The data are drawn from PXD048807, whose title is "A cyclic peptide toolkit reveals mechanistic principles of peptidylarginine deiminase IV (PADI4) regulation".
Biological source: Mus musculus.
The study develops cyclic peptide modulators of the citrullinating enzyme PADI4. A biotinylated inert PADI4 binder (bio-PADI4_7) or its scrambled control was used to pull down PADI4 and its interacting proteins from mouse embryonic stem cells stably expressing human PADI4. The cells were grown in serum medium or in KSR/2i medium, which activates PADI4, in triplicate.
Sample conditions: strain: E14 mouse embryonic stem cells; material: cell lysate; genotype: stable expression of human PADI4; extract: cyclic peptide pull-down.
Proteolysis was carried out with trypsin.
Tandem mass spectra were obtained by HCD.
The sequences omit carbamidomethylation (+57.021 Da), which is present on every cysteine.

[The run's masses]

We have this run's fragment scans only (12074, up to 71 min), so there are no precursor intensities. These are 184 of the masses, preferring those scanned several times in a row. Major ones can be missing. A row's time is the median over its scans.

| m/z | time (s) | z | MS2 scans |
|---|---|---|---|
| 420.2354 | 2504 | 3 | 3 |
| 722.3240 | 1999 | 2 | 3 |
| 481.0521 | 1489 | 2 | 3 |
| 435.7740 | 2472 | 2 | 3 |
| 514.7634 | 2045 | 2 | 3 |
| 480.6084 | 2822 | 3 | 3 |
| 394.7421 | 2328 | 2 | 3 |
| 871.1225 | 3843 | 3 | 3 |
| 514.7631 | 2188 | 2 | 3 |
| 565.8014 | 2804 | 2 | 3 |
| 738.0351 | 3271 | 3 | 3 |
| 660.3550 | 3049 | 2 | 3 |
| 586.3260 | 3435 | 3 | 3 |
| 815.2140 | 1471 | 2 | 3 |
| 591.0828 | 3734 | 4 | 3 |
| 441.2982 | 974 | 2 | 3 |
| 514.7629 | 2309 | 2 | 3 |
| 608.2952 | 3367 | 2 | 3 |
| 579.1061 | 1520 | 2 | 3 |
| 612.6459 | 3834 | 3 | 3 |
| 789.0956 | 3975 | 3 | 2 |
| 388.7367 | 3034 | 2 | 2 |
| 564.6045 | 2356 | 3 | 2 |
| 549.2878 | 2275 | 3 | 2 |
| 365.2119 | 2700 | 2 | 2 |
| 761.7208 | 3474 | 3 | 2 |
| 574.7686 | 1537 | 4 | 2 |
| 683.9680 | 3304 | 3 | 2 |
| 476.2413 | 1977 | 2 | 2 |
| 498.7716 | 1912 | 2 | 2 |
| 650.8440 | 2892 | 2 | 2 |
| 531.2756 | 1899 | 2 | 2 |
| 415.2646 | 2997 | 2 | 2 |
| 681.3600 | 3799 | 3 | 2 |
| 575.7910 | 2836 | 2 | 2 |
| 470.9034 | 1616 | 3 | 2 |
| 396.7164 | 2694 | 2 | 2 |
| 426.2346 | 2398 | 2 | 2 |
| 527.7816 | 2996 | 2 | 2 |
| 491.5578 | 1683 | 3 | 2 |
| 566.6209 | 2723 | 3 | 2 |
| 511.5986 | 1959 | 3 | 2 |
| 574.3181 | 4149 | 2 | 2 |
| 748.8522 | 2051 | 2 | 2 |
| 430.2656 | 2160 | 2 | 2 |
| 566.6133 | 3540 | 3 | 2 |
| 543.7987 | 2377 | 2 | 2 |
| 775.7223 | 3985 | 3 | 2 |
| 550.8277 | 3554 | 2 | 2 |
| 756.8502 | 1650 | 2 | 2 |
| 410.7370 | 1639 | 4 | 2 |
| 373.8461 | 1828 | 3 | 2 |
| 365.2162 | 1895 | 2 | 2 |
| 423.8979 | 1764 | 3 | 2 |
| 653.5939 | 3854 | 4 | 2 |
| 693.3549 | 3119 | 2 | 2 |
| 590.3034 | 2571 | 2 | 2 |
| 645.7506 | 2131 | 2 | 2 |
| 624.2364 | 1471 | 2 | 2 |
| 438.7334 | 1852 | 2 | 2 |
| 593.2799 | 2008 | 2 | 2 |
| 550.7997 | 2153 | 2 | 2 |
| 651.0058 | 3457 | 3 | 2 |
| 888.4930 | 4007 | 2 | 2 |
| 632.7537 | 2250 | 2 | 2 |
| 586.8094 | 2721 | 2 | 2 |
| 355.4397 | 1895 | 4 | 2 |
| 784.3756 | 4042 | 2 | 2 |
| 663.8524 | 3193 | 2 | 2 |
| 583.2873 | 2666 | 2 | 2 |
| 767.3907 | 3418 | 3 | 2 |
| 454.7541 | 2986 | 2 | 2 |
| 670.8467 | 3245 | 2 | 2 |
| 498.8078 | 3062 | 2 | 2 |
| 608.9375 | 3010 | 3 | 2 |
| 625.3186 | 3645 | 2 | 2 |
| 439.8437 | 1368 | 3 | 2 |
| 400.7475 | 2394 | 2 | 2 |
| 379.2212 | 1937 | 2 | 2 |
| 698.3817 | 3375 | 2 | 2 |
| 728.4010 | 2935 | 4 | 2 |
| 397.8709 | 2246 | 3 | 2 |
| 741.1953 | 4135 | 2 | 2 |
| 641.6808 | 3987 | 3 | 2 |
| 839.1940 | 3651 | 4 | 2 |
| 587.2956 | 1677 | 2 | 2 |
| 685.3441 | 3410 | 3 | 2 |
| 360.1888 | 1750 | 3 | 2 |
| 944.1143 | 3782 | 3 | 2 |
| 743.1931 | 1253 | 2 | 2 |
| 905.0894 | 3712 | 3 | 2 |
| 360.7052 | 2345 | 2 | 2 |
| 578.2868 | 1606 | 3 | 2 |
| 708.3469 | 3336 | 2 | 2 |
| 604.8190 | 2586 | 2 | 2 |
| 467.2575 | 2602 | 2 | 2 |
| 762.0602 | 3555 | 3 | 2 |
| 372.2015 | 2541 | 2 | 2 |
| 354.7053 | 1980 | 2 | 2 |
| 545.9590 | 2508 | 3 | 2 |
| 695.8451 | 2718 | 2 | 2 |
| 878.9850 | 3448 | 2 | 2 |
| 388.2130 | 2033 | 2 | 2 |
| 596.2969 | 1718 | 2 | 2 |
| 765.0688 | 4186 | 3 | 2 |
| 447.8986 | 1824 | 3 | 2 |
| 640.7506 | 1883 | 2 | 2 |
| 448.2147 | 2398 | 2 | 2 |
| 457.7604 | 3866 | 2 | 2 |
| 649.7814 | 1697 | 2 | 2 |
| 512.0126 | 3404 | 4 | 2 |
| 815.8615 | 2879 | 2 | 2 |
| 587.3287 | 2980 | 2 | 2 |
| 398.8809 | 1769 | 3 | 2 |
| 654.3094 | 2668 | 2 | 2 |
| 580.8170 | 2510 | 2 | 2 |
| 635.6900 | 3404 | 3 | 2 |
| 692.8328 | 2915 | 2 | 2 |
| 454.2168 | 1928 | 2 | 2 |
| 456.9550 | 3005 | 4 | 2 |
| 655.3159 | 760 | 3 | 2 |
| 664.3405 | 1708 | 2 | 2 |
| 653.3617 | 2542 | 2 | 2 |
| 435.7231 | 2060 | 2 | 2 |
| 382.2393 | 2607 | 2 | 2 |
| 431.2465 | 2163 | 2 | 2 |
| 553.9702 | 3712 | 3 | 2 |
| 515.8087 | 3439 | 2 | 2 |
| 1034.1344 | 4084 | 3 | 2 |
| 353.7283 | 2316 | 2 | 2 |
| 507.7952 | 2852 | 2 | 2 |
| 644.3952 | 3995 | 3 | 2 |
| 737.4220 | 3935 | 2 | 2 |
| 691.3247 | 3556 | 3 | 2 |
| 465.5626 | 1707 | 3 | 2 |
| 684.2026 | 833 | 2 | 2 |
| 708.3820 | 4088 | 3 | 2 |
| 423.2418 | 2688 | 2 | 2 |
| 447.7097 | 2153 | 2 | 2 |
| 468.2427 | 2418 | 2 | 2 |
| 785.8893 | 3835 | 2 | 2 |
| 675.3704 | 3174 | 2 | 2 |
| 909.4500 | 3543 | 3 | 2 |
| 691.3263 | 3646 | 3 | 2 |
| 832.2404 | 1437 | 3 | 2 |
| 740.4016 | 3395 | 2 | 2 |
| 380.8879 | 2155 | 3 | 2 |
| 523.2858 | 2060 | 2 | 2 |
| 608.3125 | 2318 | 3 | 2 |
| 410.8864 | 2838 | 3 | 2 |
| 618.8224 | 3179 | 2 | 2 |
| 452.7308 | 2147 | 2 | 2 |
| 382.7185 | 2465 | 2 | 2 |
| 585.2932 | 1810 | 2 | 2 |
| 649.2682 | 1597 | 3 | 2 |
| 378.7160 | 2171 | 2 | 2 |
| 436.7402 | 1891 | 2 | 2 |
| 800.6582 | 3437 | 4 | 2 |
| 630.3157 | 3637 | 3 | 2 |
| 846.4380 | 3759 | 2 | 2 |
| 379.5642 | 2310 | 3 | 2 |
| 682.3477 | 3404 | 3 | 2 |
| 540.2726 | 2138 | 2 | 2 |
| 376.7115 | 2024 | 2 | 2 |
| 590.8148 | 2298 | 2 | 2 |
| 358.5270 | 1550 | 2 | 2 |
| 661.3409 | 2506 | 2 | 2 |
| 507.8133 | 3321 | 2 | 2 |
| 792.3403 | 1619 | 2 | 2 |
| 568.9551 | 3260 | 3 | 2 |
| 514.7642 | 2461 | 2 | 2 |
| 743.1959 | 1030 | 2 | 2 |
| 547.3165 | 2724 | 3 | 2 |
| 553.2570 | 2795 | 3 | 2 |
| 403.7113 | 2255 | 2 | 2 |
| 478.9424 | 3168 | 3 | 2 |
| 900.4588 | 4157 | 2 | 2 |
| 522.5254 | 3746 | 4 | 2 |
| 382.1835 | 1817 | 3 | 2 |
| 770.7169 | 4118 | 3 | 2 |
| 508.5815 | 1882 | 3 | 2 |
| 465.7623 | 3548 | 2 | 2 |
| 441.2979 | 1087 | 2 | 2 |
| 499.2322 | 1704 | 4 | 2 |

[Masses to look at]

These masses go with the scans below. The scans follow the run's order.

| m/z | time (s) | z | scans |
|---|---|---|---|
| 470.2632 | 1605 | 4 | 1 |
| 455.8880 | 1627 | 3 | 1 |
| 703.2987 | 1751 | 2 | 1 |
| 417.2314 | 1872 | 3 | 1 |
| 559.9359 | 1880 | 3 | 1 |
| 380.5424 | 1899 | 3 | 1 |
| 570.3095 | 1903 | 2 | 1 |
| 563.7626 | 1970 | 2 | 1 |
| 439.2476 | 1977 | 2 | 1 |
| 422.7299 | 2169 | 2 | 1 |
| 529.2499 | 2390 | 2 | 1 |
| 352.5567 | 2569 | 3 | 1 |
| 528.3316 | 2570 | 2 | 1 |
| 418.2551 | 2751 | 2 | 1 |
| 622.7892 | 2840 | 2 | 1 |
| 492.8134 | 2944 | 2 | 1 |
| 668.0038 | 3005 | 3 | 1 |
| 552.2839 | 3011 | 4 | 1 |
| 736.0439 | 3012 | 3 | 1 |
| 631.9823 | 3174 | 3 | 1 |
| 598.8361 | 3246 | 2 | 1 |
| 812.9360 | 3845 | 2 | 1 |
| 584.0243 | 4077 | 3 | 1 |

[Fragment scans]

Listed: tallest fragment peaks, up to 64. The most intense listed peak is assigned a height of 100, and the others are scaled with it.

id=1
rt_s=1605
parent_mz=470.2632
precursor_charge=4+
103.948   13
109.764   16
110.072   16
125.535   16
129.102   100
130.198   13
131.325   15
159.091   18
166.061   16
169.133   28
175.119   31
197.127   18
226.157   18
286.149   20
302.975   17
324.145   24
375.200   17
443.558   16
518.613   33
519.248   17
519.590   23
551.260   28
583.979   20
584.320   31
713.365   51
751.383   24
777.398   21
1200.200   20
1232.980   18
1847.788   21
Peak identities:
175.119 y1
751.383 y6
443.558 y11+++
713.365 y12++
777.398 y13++
518.613 y13+++
583.979 y15+++
226.157 b2
110.072 H immonium
Proposed sequence: KPVKPQSSFKPENHVR (fairly confident)

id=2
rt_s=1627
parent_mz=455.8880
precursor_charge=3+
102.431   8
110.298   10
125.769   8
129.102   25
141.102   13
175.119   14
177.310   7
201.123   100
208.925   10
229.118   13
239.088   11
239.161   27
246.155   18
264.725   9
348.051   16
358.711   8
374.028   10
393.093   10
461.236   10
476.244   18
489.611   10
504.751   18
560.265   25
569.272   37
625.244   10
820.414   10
Peak identities:
175.119 y1
246.155 y2
476.244 y4
820.414 y7
461.236 y8++
504.751 y9++
569.272 y10++
229.118 b2
560.265 y10-H2O++
201.123 a2
Proposed sequence: DLESTSEKTEAR (confident)

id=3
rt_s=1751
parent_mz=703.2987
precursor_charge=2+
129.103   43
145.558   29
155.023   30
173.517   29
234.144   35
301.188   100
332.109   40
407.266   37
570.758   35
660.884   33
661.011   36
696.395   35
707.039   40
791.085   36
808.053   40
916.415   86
Peak identities:
301.188 y3
916.415 y9
332.109 b3
129.103 y1-H2O
Proposed sequence: SEDASPSCGDVPGK (tentative)

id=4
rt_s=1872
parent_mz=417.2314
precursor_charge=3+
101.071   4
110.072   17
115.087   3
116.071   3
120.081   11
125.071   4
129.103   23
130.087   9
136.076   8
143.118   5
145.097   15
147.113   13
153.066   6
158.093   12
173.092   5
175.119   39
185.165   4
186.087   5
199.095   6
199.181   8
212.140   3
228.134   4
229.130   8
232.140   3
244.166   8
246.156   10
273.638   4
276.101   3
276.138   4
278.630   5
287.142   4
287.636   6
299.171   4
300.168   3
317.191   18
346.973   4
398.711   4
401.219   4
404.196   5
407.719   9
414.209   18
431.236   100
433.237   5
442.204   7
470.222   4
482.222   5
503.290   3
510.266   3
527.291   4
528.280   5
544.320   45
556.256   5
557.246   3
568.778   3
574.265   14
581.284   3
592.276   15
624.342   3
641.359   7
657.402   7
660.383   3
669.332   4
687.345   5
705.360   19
Peak identities:
175.119 y1
246.156 y2
317.191 y3
431.236 y4
544.320 y5
657.402 y6
276.138 b2
404.196 b3
592.276 b5
705.360 b6
158.093 y1-NH3
229.130 y2-NH3
300.168 y3-NH3
414.209 y4-NH3
527.291 y5-NH3
212.140 b2-CH4SO
528.280 b5-CH4SO
574.265 b5-H2O
287.636 b5-H2O++
641.359 b6-CH4SO
687.345 b6-H2O
186.087 NA internal
228.134 IN internal
276.101 M(+15.99)Q internal
299.171 INA internal
101.071 Q immonium
Proposed sequence: KM(+15.99)QSTLINAAR as its M+1 isotope (confident)

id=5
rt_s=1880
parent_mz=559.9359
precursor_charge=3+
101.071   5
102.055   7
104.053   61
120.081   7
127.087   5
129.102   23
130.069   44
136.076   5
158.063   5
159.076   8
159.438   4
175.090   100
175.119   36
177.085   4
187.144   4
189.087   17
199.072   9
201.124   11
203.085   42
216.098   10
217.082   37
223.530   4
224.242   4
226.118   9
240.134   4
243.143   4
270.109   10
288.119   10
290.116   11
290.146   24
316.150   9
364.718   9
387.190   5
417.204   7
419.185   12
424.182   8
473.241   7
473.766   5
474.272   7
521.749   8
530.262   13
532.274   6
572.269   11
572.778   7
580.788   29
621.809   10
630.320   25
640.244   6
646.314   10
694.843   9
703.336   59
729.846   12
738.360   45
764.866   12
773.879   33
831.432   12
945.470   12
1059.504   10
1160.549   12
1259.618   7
Peak identities:
175.119 y1
290.146 y2
419.185 y3
532.274 y4
646.314 y5
703.336 y6
831.432 y7
945.470 y8
473.241 y8++
1059.504 y9
530.262 y9++
1160.549 y10
580.788 y10++
630.320 y11++
694.843 y12++
738.360 y13++
773.879 y14++
203.085 b2
290.116 b3
1259.618 b12
521.749 y9-NH3++
572.269 y10-NH3++
621.809 y11-NH3++
729.846 y13-NH3++
764.866 y14-H2O++
175.090 a2
159.076 AS internal
189.087 SE-CO internal
199.072 SE-H2O internal
201.124 VT internal
216.098 TN internal
217.082 SE internal
243.143 NK internal
270.109 ASE-H2O internal
288.119 ASE internal
316.150 SEV internal
387.190 ASEV internal
102.055 E immonium
104.053 M immonium
Proposed sequence: MASEVTNNKGNLEDR (confident)

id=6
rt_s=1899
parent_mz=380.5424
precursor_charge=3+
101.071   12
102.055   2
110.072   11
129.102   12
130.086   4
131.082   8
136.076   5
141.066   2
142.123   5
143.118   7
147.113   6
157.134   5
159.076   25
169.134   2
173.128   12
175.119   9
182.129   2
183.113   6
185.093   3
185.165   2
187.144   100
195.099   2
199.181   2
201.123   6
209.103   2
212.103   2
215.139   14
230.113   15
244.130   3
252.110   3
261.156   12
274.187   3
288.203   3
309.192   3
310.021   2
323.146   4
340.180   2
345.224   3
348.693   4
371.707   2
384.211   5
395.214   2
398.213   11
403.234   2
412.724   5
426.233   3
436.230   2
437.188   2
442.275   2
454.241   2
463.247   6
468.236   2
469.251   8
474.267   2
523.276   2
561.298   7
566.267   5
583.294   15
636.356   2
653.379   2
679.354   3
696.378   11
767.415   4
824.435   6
Peak identities:
147.113 y1
261.156 y2
131.082 y2++
398.213 y3
469.251 y4
583.294 y5
696.378 y6
348.693 y6++
767.415 y7
384.211 y7++
824.435 y8
412.724 y8++
463.247 y9++
215.139 b2
129.102 y1-H2O
130.086 y1-NH3
244.130 y2-NH3
566.267 y5-NH3
679.354 y6-NH3
340.180 y6-NH3++
454.241 y9-H2O++
426.233 b5-H2O
187.144 a2
141.066 TG-H2O internal
159.076 TG internal
209.103 AH internal
212.103 TGA-H2O internal
230.113 TGA internal
252.110 HN internal
323.146 NAH internal
436.230 LNAH internal
437.188 NAHN internal
110.072 H immonium
Proposed sequence: TLTGALNAHNK (confident)

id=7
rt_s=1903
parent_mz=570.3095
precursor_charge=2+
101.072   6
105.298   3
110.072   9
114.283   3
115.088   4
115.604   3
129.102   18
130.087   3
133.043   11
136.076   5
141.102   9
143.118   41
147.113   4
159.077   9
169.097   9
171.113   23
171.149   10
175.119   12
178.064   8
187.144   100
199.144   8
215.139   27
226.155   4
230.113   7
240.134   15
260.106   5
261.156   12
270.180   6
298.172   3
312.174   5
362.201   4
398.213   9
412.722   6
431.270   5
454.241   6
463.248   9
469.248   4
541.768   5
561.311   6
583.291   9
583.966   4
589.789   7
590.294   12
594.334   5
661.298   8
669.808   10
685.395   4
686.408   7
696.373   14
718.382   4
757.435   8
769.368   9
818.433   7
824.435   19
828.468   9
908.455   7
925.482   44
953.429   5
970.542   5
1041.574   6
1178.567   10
Same neutral mass as scan 6, in a different charge state and at about the same time. The peaks in common include that scan's y2, y3, y4, y5, y6, y8, y8++ and y9++.
Peak identities:
147.113 y1
261.156 y2
398.213 y3
469.248 y4
583.291 y5
696.373 y6
824.435 y8
412.722 y8++
925.482 y9
463.248 y9++
215.139 b2
129.102 y1-H2O
130.087 y1-NH3
908.455 y9-NH3
454.241 y9-H2O++
298.172 b3-H2O
187.144 a2
561.311 p-H2O++
159.077 TG internal
230.113 TGA internal
110.072 H immonium
Proposed sequence: TLTGALNAHNK (confident)
Looks chimeric with: AVVVCPKDEDYKQR (3+, m/z 569.62): b2 171.113, y1 175.119, b3 270.180, y3 431.270, y4 594.334, y7 953.429

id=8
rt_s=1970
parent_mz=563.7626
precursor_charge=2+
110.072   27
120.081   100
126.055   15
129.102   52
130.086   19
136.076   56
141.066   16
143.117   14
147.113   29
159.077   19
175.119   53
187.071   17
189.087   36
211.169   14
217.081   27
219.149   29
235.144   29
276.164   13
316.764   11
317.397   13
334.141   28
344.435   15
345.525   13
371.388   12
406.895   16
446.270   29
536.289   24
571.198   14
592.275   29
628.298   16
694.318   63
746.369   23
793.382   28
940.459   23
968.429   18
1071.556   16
Peak identities:
147.113 y1
694.318 y6
793.382 y7
940.459 y8
187.071 b2
334.141 b3
129.102 y1-H2O
130.086 y1-NH3
159.077 a2
120.081 F immonium
Proposed sequence: ADFVCSTAQK (fairly confident)

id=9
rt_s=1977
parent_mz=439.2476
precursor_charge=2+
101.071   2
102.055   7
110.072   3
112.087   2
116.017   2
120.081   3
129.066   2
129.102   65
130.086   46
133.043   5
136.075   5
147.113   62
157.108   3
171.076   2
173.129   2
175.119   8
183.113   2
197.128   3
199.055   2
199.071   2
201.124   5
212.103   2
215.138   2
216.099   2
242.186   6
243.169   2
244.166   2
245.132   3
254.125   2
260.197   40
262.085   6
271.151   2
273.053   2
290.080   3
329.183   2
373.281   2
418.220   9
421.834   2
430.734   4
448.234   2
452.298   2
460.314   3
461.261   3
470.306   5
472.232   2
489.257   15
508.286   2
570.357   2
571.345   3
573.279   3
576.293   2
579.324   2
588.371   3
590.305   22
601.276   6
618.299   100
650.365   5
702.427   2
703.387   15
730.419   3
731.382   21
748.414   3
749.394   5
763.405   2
Peak identities:
147.113 y1
260.197 y2
271.151 b2
418.220 b3
489.257 b4
245.132 b4++
618.299 b5
731.382 b6
129.102 y1-H2O
130.086 y1-NH3
242.186 y2-H2O
243.169 y2-NH3
254.125 b2-NH3
472.232 b4-NH3
601.276 b5-NH3
461.261 a4
590.305 a5
703.387 a6
430.734 p-NH3++
102.055 E immonium
112.087 R-NH3 immonium
120.081 F immonium
Proposed sequence: RNFAELK (confident)

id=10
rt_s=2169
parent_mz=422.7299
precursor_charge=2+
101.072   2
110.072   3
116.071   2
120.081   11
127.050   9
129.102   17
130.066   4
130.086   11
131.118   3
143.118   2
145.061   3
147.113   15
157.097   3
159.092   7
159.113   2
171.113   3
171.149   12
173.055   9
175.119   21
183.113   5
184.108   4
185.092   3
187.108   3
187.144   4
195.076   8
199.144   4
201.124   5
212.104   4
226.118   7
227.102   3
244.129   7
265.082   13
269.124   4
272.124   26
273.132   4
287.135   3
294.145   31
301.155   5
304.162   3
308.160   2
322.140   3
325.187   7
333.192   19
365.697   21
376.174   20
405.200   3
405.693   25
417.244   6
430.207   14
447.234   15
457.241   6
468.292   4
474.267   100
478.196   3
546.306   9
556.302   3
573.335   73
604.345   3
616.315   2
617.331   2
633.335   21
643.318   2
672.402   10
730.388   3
Peak identities:
175.119 y1
304.162 y2
417.244 y3
474.267 y4
573.335 y5
672.402 y6
173.055 b2
272.124 b3
287.135 y2-NH3
457.241 y4-NH3
145.061 a2
244.129 a3
129.102 VG-CO internal
143.118 GL-CO internal
157.097 VG internal
171.113 GL internal
171.149 VV-CO internal
199.144 VV internal
Proposed sequence: GDVVGLER (confident)

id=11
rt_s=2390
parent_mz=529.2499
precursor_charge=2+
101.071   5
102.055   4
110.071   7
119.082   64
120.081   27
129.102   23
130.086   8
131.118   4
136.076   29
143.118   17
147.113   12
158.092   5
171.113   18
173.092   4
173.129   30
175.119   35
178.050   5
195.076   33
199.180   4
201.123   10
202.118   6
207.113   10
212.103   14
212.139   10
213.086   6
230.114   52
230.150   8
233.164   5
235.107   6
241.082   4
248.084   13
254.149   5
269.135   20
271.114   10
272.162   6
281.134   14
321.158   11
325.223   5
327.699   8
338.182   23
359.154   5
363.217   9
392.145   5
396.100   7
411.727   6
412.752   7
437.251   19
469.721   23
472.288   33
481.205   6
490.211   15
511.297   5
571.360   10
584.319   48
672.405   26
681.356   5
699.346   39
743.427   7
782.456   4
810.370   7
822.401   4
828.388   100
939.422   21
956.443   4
Peak identities:
175.119 y1
338.182 y2
437.251 y3
584.319 y4
699.346 y5
828.388 y6
956.443 y7
230.114 b2
359.154 b3
158.092 y1-NH3
321.158 y2-NH3
939.422 y7-NH3
469.721 y7-H2O++
212.103 b2-H2O
213.086 b2-NH3
202.118 a2
392.145 EDF internal
101.071 Q immonium
102.055 E immonium
120.081 F immonium
136.076 Y immonium
Proposed sequence: TQEDFVYR (confident)

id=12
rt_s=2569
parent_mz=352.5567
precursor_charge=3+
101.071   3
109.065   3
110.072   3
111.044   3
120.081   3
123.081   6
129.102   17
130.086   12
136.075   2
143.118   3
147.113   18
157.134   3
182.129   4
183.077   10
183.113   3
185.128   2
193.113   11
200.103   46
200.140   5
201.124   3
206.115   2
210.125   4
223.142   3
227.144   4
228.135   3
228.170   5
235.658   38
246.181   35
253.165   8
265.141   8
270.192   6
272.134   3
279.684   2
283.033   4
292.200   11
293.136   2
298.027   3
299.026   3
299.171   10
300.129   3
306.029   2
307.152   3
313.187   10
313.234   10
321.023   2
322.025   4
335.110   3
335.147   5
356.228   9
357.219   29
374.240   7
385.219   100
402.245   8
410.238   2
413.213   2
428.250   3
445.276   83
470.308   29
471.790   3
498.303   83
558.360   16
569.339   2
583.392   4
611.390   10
Peak identities:
147.113 y1
246.181 y2
374.240 y3
445.276 y4
223.142 y4++
558.360 y5
279.684 y5++
471.790 y8++
270.192 b2
385.219 b3
193.113 b3++
498.303 b4
611.390 b5
129.102 y1-H2O
130.086 y1-NH3
228.170 y2-H2O
356.228 y3-H2O
428.250 y4-NH3
253.165 b2-NH3
470.308 a4
583.392 a5
157.134 LA-CO internal
185.128 LA internal
200.103 AQ internal
200.140 QV-CO internal
228.135 QV internal
272.134 RD internal
299.171 AQV internal
313.187 LAQ internal
101.071 Q immonium
Proposed sequence: IRDILAQVK (confident)

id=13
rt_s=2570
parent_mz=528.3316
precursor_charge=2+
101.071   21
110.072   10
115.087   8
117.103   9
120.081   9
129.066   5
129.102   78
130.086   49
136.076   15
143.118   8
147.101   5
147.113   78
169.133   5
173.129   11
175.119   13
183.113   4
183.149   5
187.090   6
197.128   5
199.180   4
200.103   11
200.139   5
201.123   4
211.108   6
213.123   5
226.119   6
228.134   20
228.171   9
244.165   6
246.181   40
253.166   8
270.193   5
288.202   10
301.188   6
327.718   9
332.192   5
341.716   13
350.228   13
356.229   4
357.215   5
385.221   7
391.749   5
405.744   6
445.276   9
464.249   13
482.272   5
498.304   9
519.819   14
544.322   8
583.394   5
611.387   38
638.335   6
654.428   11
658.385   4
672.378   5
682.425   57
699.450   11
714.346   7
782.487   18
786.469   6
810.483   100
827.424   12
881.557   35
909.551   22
The same neutral mass as scan 12, in a different charge state and at about the same time. The peaks in common include scan 12's b2, b3, b4, b5, y1, y2 and y4.
Peak identities:
147.113 y1
246.181 y2
445.276 y4
786.469 y7
270.193 b2
385.221 b3
498.304 b4
611.387 b5
682.425 b6
341.716 b6++
810.483 b7
405.744 b7++
909.551 b8
129.102 y1-H2O
130.086 y1-NH3
228.171 y2-H2O
356.229 y3-H2O
357.215 y3-NH3
253.166 b2-NH3
583.394 a5
654.428 a6
782.487 a7
881.557 a8
519.819 p-NH3++
200.103 AQ internal
200.139 QV-CO internal
228.134 QV internal
101.071 Q immonium
Proposed sequence: IRDILAQVK (confident)

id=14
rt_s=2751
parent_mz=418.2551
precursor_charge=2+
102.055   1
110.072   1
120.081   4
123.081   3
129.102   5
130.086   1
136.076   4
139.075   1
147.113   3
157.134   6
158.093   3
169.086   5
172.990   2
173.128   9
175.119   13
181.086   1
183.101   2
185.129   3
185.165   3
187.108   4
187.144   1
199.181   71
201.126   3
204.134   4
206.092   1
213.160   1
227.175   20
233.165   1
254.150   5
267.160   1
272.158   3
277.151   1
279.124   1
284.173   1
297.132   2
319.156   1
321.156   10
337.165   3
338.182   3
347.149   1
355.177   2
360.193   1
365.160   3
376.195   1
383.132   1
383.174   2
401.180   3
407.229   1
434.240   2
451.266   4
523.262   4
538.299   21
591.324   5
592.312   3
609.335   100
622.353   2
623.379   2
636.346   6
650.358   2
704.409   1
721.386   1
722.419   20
Peak identities:
175.119 y1
338.182 y2
451.266 y3
538.299 y4
609.335 y5
722.419 y6
227.175 b2
158.093 y1-NH3
321.156 y2-NH3
434.240 y3-NH3
591.324 y5-H2O
592.312 y5-NH3
704.409 y6-H2O
199.181 a2
157.134 LA-CO internal
185.129 LA internal
254.150 LAS-H2O internal
272.158 LAS internal
136.076 Y immonium
Proposed sequence: LLASLYR (confident)

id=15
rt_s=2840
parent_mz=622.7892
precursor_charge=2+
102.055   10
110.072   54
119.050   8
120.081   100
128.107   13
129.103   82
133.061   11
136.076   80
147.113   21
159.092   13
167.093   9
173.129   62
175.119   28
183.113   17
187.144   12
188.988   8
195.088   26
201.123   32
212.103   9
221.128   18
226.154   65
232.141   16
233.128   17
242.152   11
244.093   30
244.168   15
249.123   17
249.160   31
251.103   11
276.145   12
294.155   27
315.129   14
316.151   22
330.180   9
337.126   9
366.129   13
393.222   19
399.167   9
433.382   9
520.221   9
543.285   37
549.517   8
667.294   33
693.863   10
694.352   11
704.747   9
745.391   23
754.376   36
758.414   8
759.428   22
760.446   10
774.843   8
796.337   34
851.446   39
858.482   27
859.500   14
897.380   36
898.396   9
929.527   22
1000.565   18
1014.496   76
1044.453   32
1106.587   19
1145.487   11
Peak identities:
175.119 y1
232.141 y2
520.221 y4
667.294 y5
796.337 y6
897.380 y7
1044.453 y8
1145.487 y9
201.123 b2
183.113 b2-H2O
330.180 b3-H2O
173.129 a2
102.055 E immonium
120.081 F immonium
Proposed sequence: VTFTEFCQGR (confident)

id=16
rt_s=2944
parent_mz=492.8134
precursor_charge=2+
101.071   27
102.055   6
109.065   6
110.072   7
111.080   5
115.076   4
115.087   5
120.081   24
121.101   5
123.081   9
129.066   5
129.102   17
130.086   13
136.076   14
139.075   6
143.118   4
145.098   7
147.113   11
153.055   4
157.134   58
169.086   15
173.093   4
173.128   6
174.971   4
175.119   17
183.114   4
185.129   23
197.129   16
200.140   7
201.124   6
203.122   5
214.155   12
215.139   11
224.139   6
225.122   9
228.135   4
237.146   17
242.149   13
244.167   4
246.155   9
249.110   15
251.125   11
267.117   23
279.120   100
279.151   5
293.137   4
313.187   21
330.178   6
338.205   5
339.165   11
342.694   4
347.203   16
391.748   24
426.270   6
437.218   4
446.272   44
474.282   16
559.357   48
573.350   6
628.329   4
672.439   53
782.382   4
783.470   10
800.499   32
Peak identities:
175.119 y1
246.155 y2
347.203 y3
446.272 y4
559.357 y5
672.439 y6
800.499 y7
185.129 b2
313.187 b3
426.270 b4
330.178 y3-NH3
783.470 y7-NH3
391.748 y7-H2O++
157.134 a2
145.098 TA-CO internal
173.093 TA internal
173.128 VT-CO internal
183.114 VT-H2O internal
201.124 VT internal
214.155 LQ-CO internal
242.149 LQ internal
101.071 Q immonium
Proposed sequence: ALQLIVTAR (confident)

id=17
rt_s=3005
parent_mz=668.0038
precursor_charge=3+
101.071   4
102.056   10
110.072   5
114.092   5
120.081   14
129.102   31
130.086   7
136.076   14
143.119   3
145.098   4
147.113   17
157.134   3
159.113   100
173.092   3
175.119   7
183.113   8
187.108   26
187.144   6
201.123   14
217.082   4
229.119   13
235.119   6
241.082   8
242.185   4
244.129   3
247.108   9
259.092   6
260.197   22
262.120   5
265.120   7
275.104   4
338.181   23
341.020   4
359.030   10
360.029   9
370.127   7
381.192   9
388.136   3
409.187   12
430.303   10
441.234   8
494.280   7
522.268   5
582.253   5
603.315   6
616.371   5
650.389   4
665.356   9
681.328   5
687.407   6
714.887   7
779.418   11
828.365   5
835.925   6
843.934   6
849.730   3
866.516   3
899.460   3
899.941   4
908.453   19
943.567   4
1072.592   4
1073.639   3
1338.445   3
Peak identities:
147.113 y1
260.197 y2
187.144 y3++
430.303 y4
616.371 y6
687.407 y7
943.567 y9
1072.592 y10
665.356 y12++
714.887 y13++
779.418 y14++
843.934 y15++
908.453 y16++
187.108 b2
129.102 y1-H2O
130.086 y1-NH3
242.185 y2-H2O
899.941 y16-NH3++
159.113 a2
201.123 VE-CO internal
229.119 VE internal
241.082 EE-H2O internal
259.092 EE internal
370.127 EEE-H2O internal
388.136 EEE internal
101.071 Q immonium
102.056 E immonium
Proposed sequence: SVEEEVEQEKQAADGIIK (confident)

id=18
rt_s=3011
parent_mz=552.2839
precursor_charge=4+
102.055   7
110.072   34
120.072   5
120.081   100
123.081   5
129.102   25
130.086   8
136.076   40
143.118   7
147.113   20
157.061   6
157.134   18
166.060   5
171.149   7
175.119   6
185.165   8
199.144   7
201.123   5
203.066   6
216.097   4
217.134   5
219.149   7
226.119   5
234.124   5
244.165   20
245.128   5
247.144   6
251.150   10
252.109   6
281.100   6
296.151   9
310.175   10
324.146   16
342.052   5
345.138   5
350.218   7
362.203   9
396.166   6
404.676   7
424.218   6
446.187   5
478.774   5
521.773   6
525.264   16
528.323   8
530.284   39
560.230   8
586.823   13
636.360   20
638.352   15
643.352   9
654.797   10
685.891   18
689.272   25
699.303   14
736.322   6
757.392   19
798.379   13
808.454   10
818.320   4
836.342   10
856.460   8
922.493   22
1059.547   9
Peak identities:
147.113 y1
310.175 y2
424.218 y3
525.264 y4
638.352 y5
808.454 y7
922.493 y8
1059.547 y9
530.284 y9++
586.823 y10++
636.360 y11++
685.891 y12++
203.066 b2
446.187 b4
560.230 b5
689.272 b6
345.138 b6++
836.342 b7
129.102 y1-H2O
130.086 y1-NH3
521.773 y9-NH3++
818.320 b7-H2O
171.149 VV-CO internal
199.144 VV internal
216.097 TN internal
219.149 FV-CO internal
247.144 FV internal
251.150 IH internal
252.109 HN internal
350.218 VIH internal
102.055 E immonium
110.072 H immonium
120.081 F immonium
136.076 Y immonium
Proposed sequence: SDKDNEFVVIHNGIITNYK (confident)
Looks chimeric with: HWPFMVVNDAGRPK (3+, m/z 551.95): y2 244.165, b2 324.146, y5 528.323, y6 643.352, b5 699.303, y7 757.392, b6 798.379, y8 856.460

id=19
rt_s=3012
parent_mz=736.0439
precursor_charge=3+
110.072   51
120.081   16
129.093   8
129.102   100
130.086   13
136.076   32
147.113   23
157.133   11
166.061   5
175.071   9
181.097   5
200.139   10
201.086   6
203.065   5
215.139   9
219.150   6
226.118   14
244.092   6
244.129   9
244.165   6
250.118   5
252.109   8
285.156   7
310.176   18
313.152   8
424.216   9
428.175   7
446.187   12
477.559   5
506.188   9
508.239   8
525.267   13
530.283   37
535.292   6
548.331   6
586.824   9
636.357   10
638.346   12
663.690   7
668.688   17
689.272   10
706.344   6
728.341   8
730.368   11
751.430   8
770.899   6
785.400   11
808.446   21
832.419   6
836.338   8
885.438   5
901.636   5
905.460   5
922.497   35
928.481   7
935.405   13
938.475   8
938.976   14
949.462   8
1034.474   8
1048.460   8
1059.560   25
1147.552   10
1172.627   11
Same neutral mass as scan 18, in a different charge state and at about the same time. Shared peaks include scan 18's y4, y5, y7, y8, y9, y9++, y10++ and y11++.
Peak identities:
147.113 y1
310.176 y2
424.216 y3
525.267 y4
638.346 y5
751.430 y6
808.446 y7
922.497 y8
1059.560 y9
530.283 y9++
1172.627 y10
586.824 y10++
636.357 y11++
938.475 y16++
668.688 y17+++
203.065 b2
446.187 b4
689.272 b6
836.338 b7
935.405 b8
1034.474 b9
1147.552 b10
728.341 b13++
129.102 y1-H2O
130.086 y1-NH3
508.239 y4-NH3
905.460 y8-NH3
313.152 b3-H2O
428.175 b4-H2O
832.419 b15-H2O++
175.071 a2
730.368 p-NH3+++
215.139 IT internal
244.092 NE internal
244.129 DK internal
252.109 HN internal
285.156 NGI internal
506.188 DNEF internal
110.072 H immonium
120.081 F immonium
136.076 Y immonium
938.976 y16++ isotope
Proposed sequence: SDKDNEFVVIHNGIITNYK (confident)

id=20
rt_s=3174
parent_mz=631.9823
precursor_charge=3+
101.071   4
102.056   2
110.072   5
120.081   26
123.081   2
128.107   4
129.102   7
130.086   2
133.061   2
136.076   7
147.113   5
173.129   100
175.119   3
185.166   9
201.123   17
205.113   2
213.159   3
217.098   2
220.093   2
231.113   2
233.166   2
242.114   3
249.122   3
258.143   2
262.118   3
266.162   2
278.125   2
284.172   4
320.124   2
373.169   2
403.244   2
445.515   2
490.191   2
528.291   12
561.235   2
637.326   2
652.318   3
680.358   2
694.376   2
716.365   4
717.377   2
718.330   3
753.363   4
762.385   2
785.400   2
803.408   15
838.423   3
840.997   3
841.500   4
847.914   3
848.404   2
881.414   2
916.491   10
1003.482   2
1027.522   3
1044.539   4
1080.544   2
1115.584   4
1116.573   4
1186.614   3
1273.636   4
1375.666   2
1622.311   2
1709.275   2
Peak identities:
147.113 y1
284.172 y2
528.291 y4
716.365 y6
803.408 y7
916.491 y8
1044.539 y9
1115.584 y10
1186.614 y11
1273.636 y12
637.326 y12++
201.123 b2
258.143 b3
373.169 b4
129.102 y1-H2O
130.086 y1-NH3
266.162 y2-H2O
785.400 y7-H2O
1027.522 y9-NH3
838.423 y16-H2O++
173.129 a2
231.113 FT-H2O internal
249.122 FT internal
320.124 GDF internal
101.071 Q immonium
110.072 H immonium
120.081 F immonium
Proposed sequence: SIGDFTSAAQLSSTPFHK (confident)

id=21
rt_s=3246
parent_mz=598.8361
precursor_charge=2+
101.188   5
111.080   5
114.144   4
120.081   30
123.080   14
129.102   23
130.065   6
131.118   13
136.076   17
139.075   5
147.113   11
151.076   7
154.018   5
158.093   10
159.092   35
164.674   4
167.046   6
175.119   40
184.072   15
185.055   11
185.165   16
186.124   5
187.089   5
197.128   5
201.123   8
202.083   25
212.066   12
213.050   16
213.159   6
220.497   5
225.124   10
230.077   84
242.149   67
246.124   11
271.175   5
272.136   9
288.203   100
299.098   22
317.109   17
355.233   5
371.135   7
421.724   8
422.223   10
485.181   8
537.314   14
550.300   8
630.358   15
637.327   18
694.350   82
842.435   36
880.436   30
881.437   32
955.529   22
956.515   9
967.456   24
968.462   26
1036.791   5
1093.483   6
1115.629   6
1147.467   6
Peak identities:
175.119 y1
288.203 y2
630.358 y5
842.435 y7
421.724 y7++
955.529 y8
242.149 b2
355.233 b3
158.093 y1-NH3
271.175 y2-NH3
225.124 b2-NH3
Proposed sequence: IQLPDVENLR (confident)

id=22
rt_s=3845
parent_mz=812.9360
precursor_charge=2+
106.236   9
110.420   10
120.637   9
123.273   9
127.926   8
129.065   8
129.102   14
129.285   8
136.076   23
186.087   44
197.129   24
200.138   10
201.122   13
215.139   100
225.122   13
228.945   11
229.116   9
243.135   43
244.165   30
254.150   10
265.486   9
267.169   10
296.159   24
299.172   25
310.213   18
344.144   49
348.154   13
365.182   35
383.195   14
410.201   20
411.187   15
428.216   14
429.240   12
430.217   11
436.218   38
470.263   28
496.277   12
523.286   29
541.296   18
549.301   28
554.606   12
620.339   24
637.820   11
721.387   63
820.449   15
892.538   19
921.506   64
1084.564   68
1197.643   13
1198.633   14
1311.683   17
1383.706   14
Peak identities:
365.182 y2
436.218 y3
549.301 y4
620.339 y5
721.387 y6
820.449 y7
921.506 y8
1084.564 y9
1197.643 y10
1311.683 y11
243.135 b2
428.216 b4
541.296 b5
129.102 y1-H2O
348.154 y2-NH3
225.122 b2-H2O
296.159 b3-H2O
410.201 b4-H2O
411.187 b4-NH3
523.286 b5-H2O
215.139 a2
186.087 AN internal
201.122 TV internal
299.172 IAN internal
136.076 Y immonium
Proposed sequence: EIANLYTVTALAW(+31.99)K (fairly confident)

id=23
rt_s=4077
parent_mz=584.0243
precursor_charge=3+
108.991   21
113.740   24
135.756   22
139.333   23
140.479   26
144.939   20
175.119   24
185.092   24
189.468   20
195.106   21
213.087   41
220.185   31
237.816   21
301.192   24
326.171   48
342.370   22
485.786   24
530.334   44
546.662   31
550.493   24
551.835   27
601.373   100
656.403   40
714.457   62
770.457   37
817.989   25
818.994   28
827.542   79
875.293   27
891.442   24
Peak identities:
175.119 y1
530.334 y4
601.373 y5
301.192 y5++
714.457 y6
827.542 y7
656.403 y12++
770.457 y14++
818.994 y15++
326.171 b3
185.092 PD-CO internal
213.087 PD internal
Proposed sequence: LPDLVNSAILLALNKR (confident)

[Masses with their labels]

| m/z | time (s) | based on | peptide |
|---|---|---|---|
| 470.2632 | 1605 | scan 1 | KPVKPQSSFKPENHVR |
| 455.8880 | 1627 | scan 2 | DLESTSEKTEAR |
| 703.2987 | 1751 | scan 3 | SEDASPSCGDVPGK (uncertain) |
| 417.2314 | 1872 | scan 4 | KM(+15.99)QSTLINAAR as its M+1 isotope |
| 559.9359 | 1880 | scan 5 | MASEVTNNKGNLEDR |
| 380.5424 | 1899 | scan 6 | TLTGALNAHNK |
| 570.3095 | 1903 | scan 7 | TLTGALNAHNK |
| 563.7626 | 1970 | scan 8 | ADFVCSTAQK |
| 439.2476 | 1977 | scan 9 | RNFAELK |
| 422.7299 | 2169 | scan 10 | GDVVGLER |
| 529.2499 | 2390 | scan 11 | TQEDFVYR |
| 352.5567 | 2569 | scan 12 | IRDILAQVK |
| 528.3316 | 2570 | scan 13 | IRDILAQVK |
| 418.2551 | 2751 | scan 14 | LLASLYR |
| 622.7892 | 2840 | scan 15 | VTFTEFCQGR |
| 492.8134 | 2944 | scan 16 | ALQLIVTAR |
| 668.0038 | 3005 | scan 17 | SVEEEVEQEKQAADGIIK |
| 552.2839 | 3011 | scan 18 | SDKDNEFVVIHNGIITNYK |
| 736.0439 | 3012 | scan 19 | SDKDNEFVVIHNGIITNYK |
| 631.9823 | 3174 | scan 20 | SIGDFTSAAQLSSTPFHK |
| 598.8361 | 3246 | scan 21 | IQLPDVENLR |
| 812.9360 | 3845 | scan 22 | EIANLYTVTALAW(+31.99)K |
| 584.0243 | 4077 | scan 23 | LPDLVNSAILLALNKR |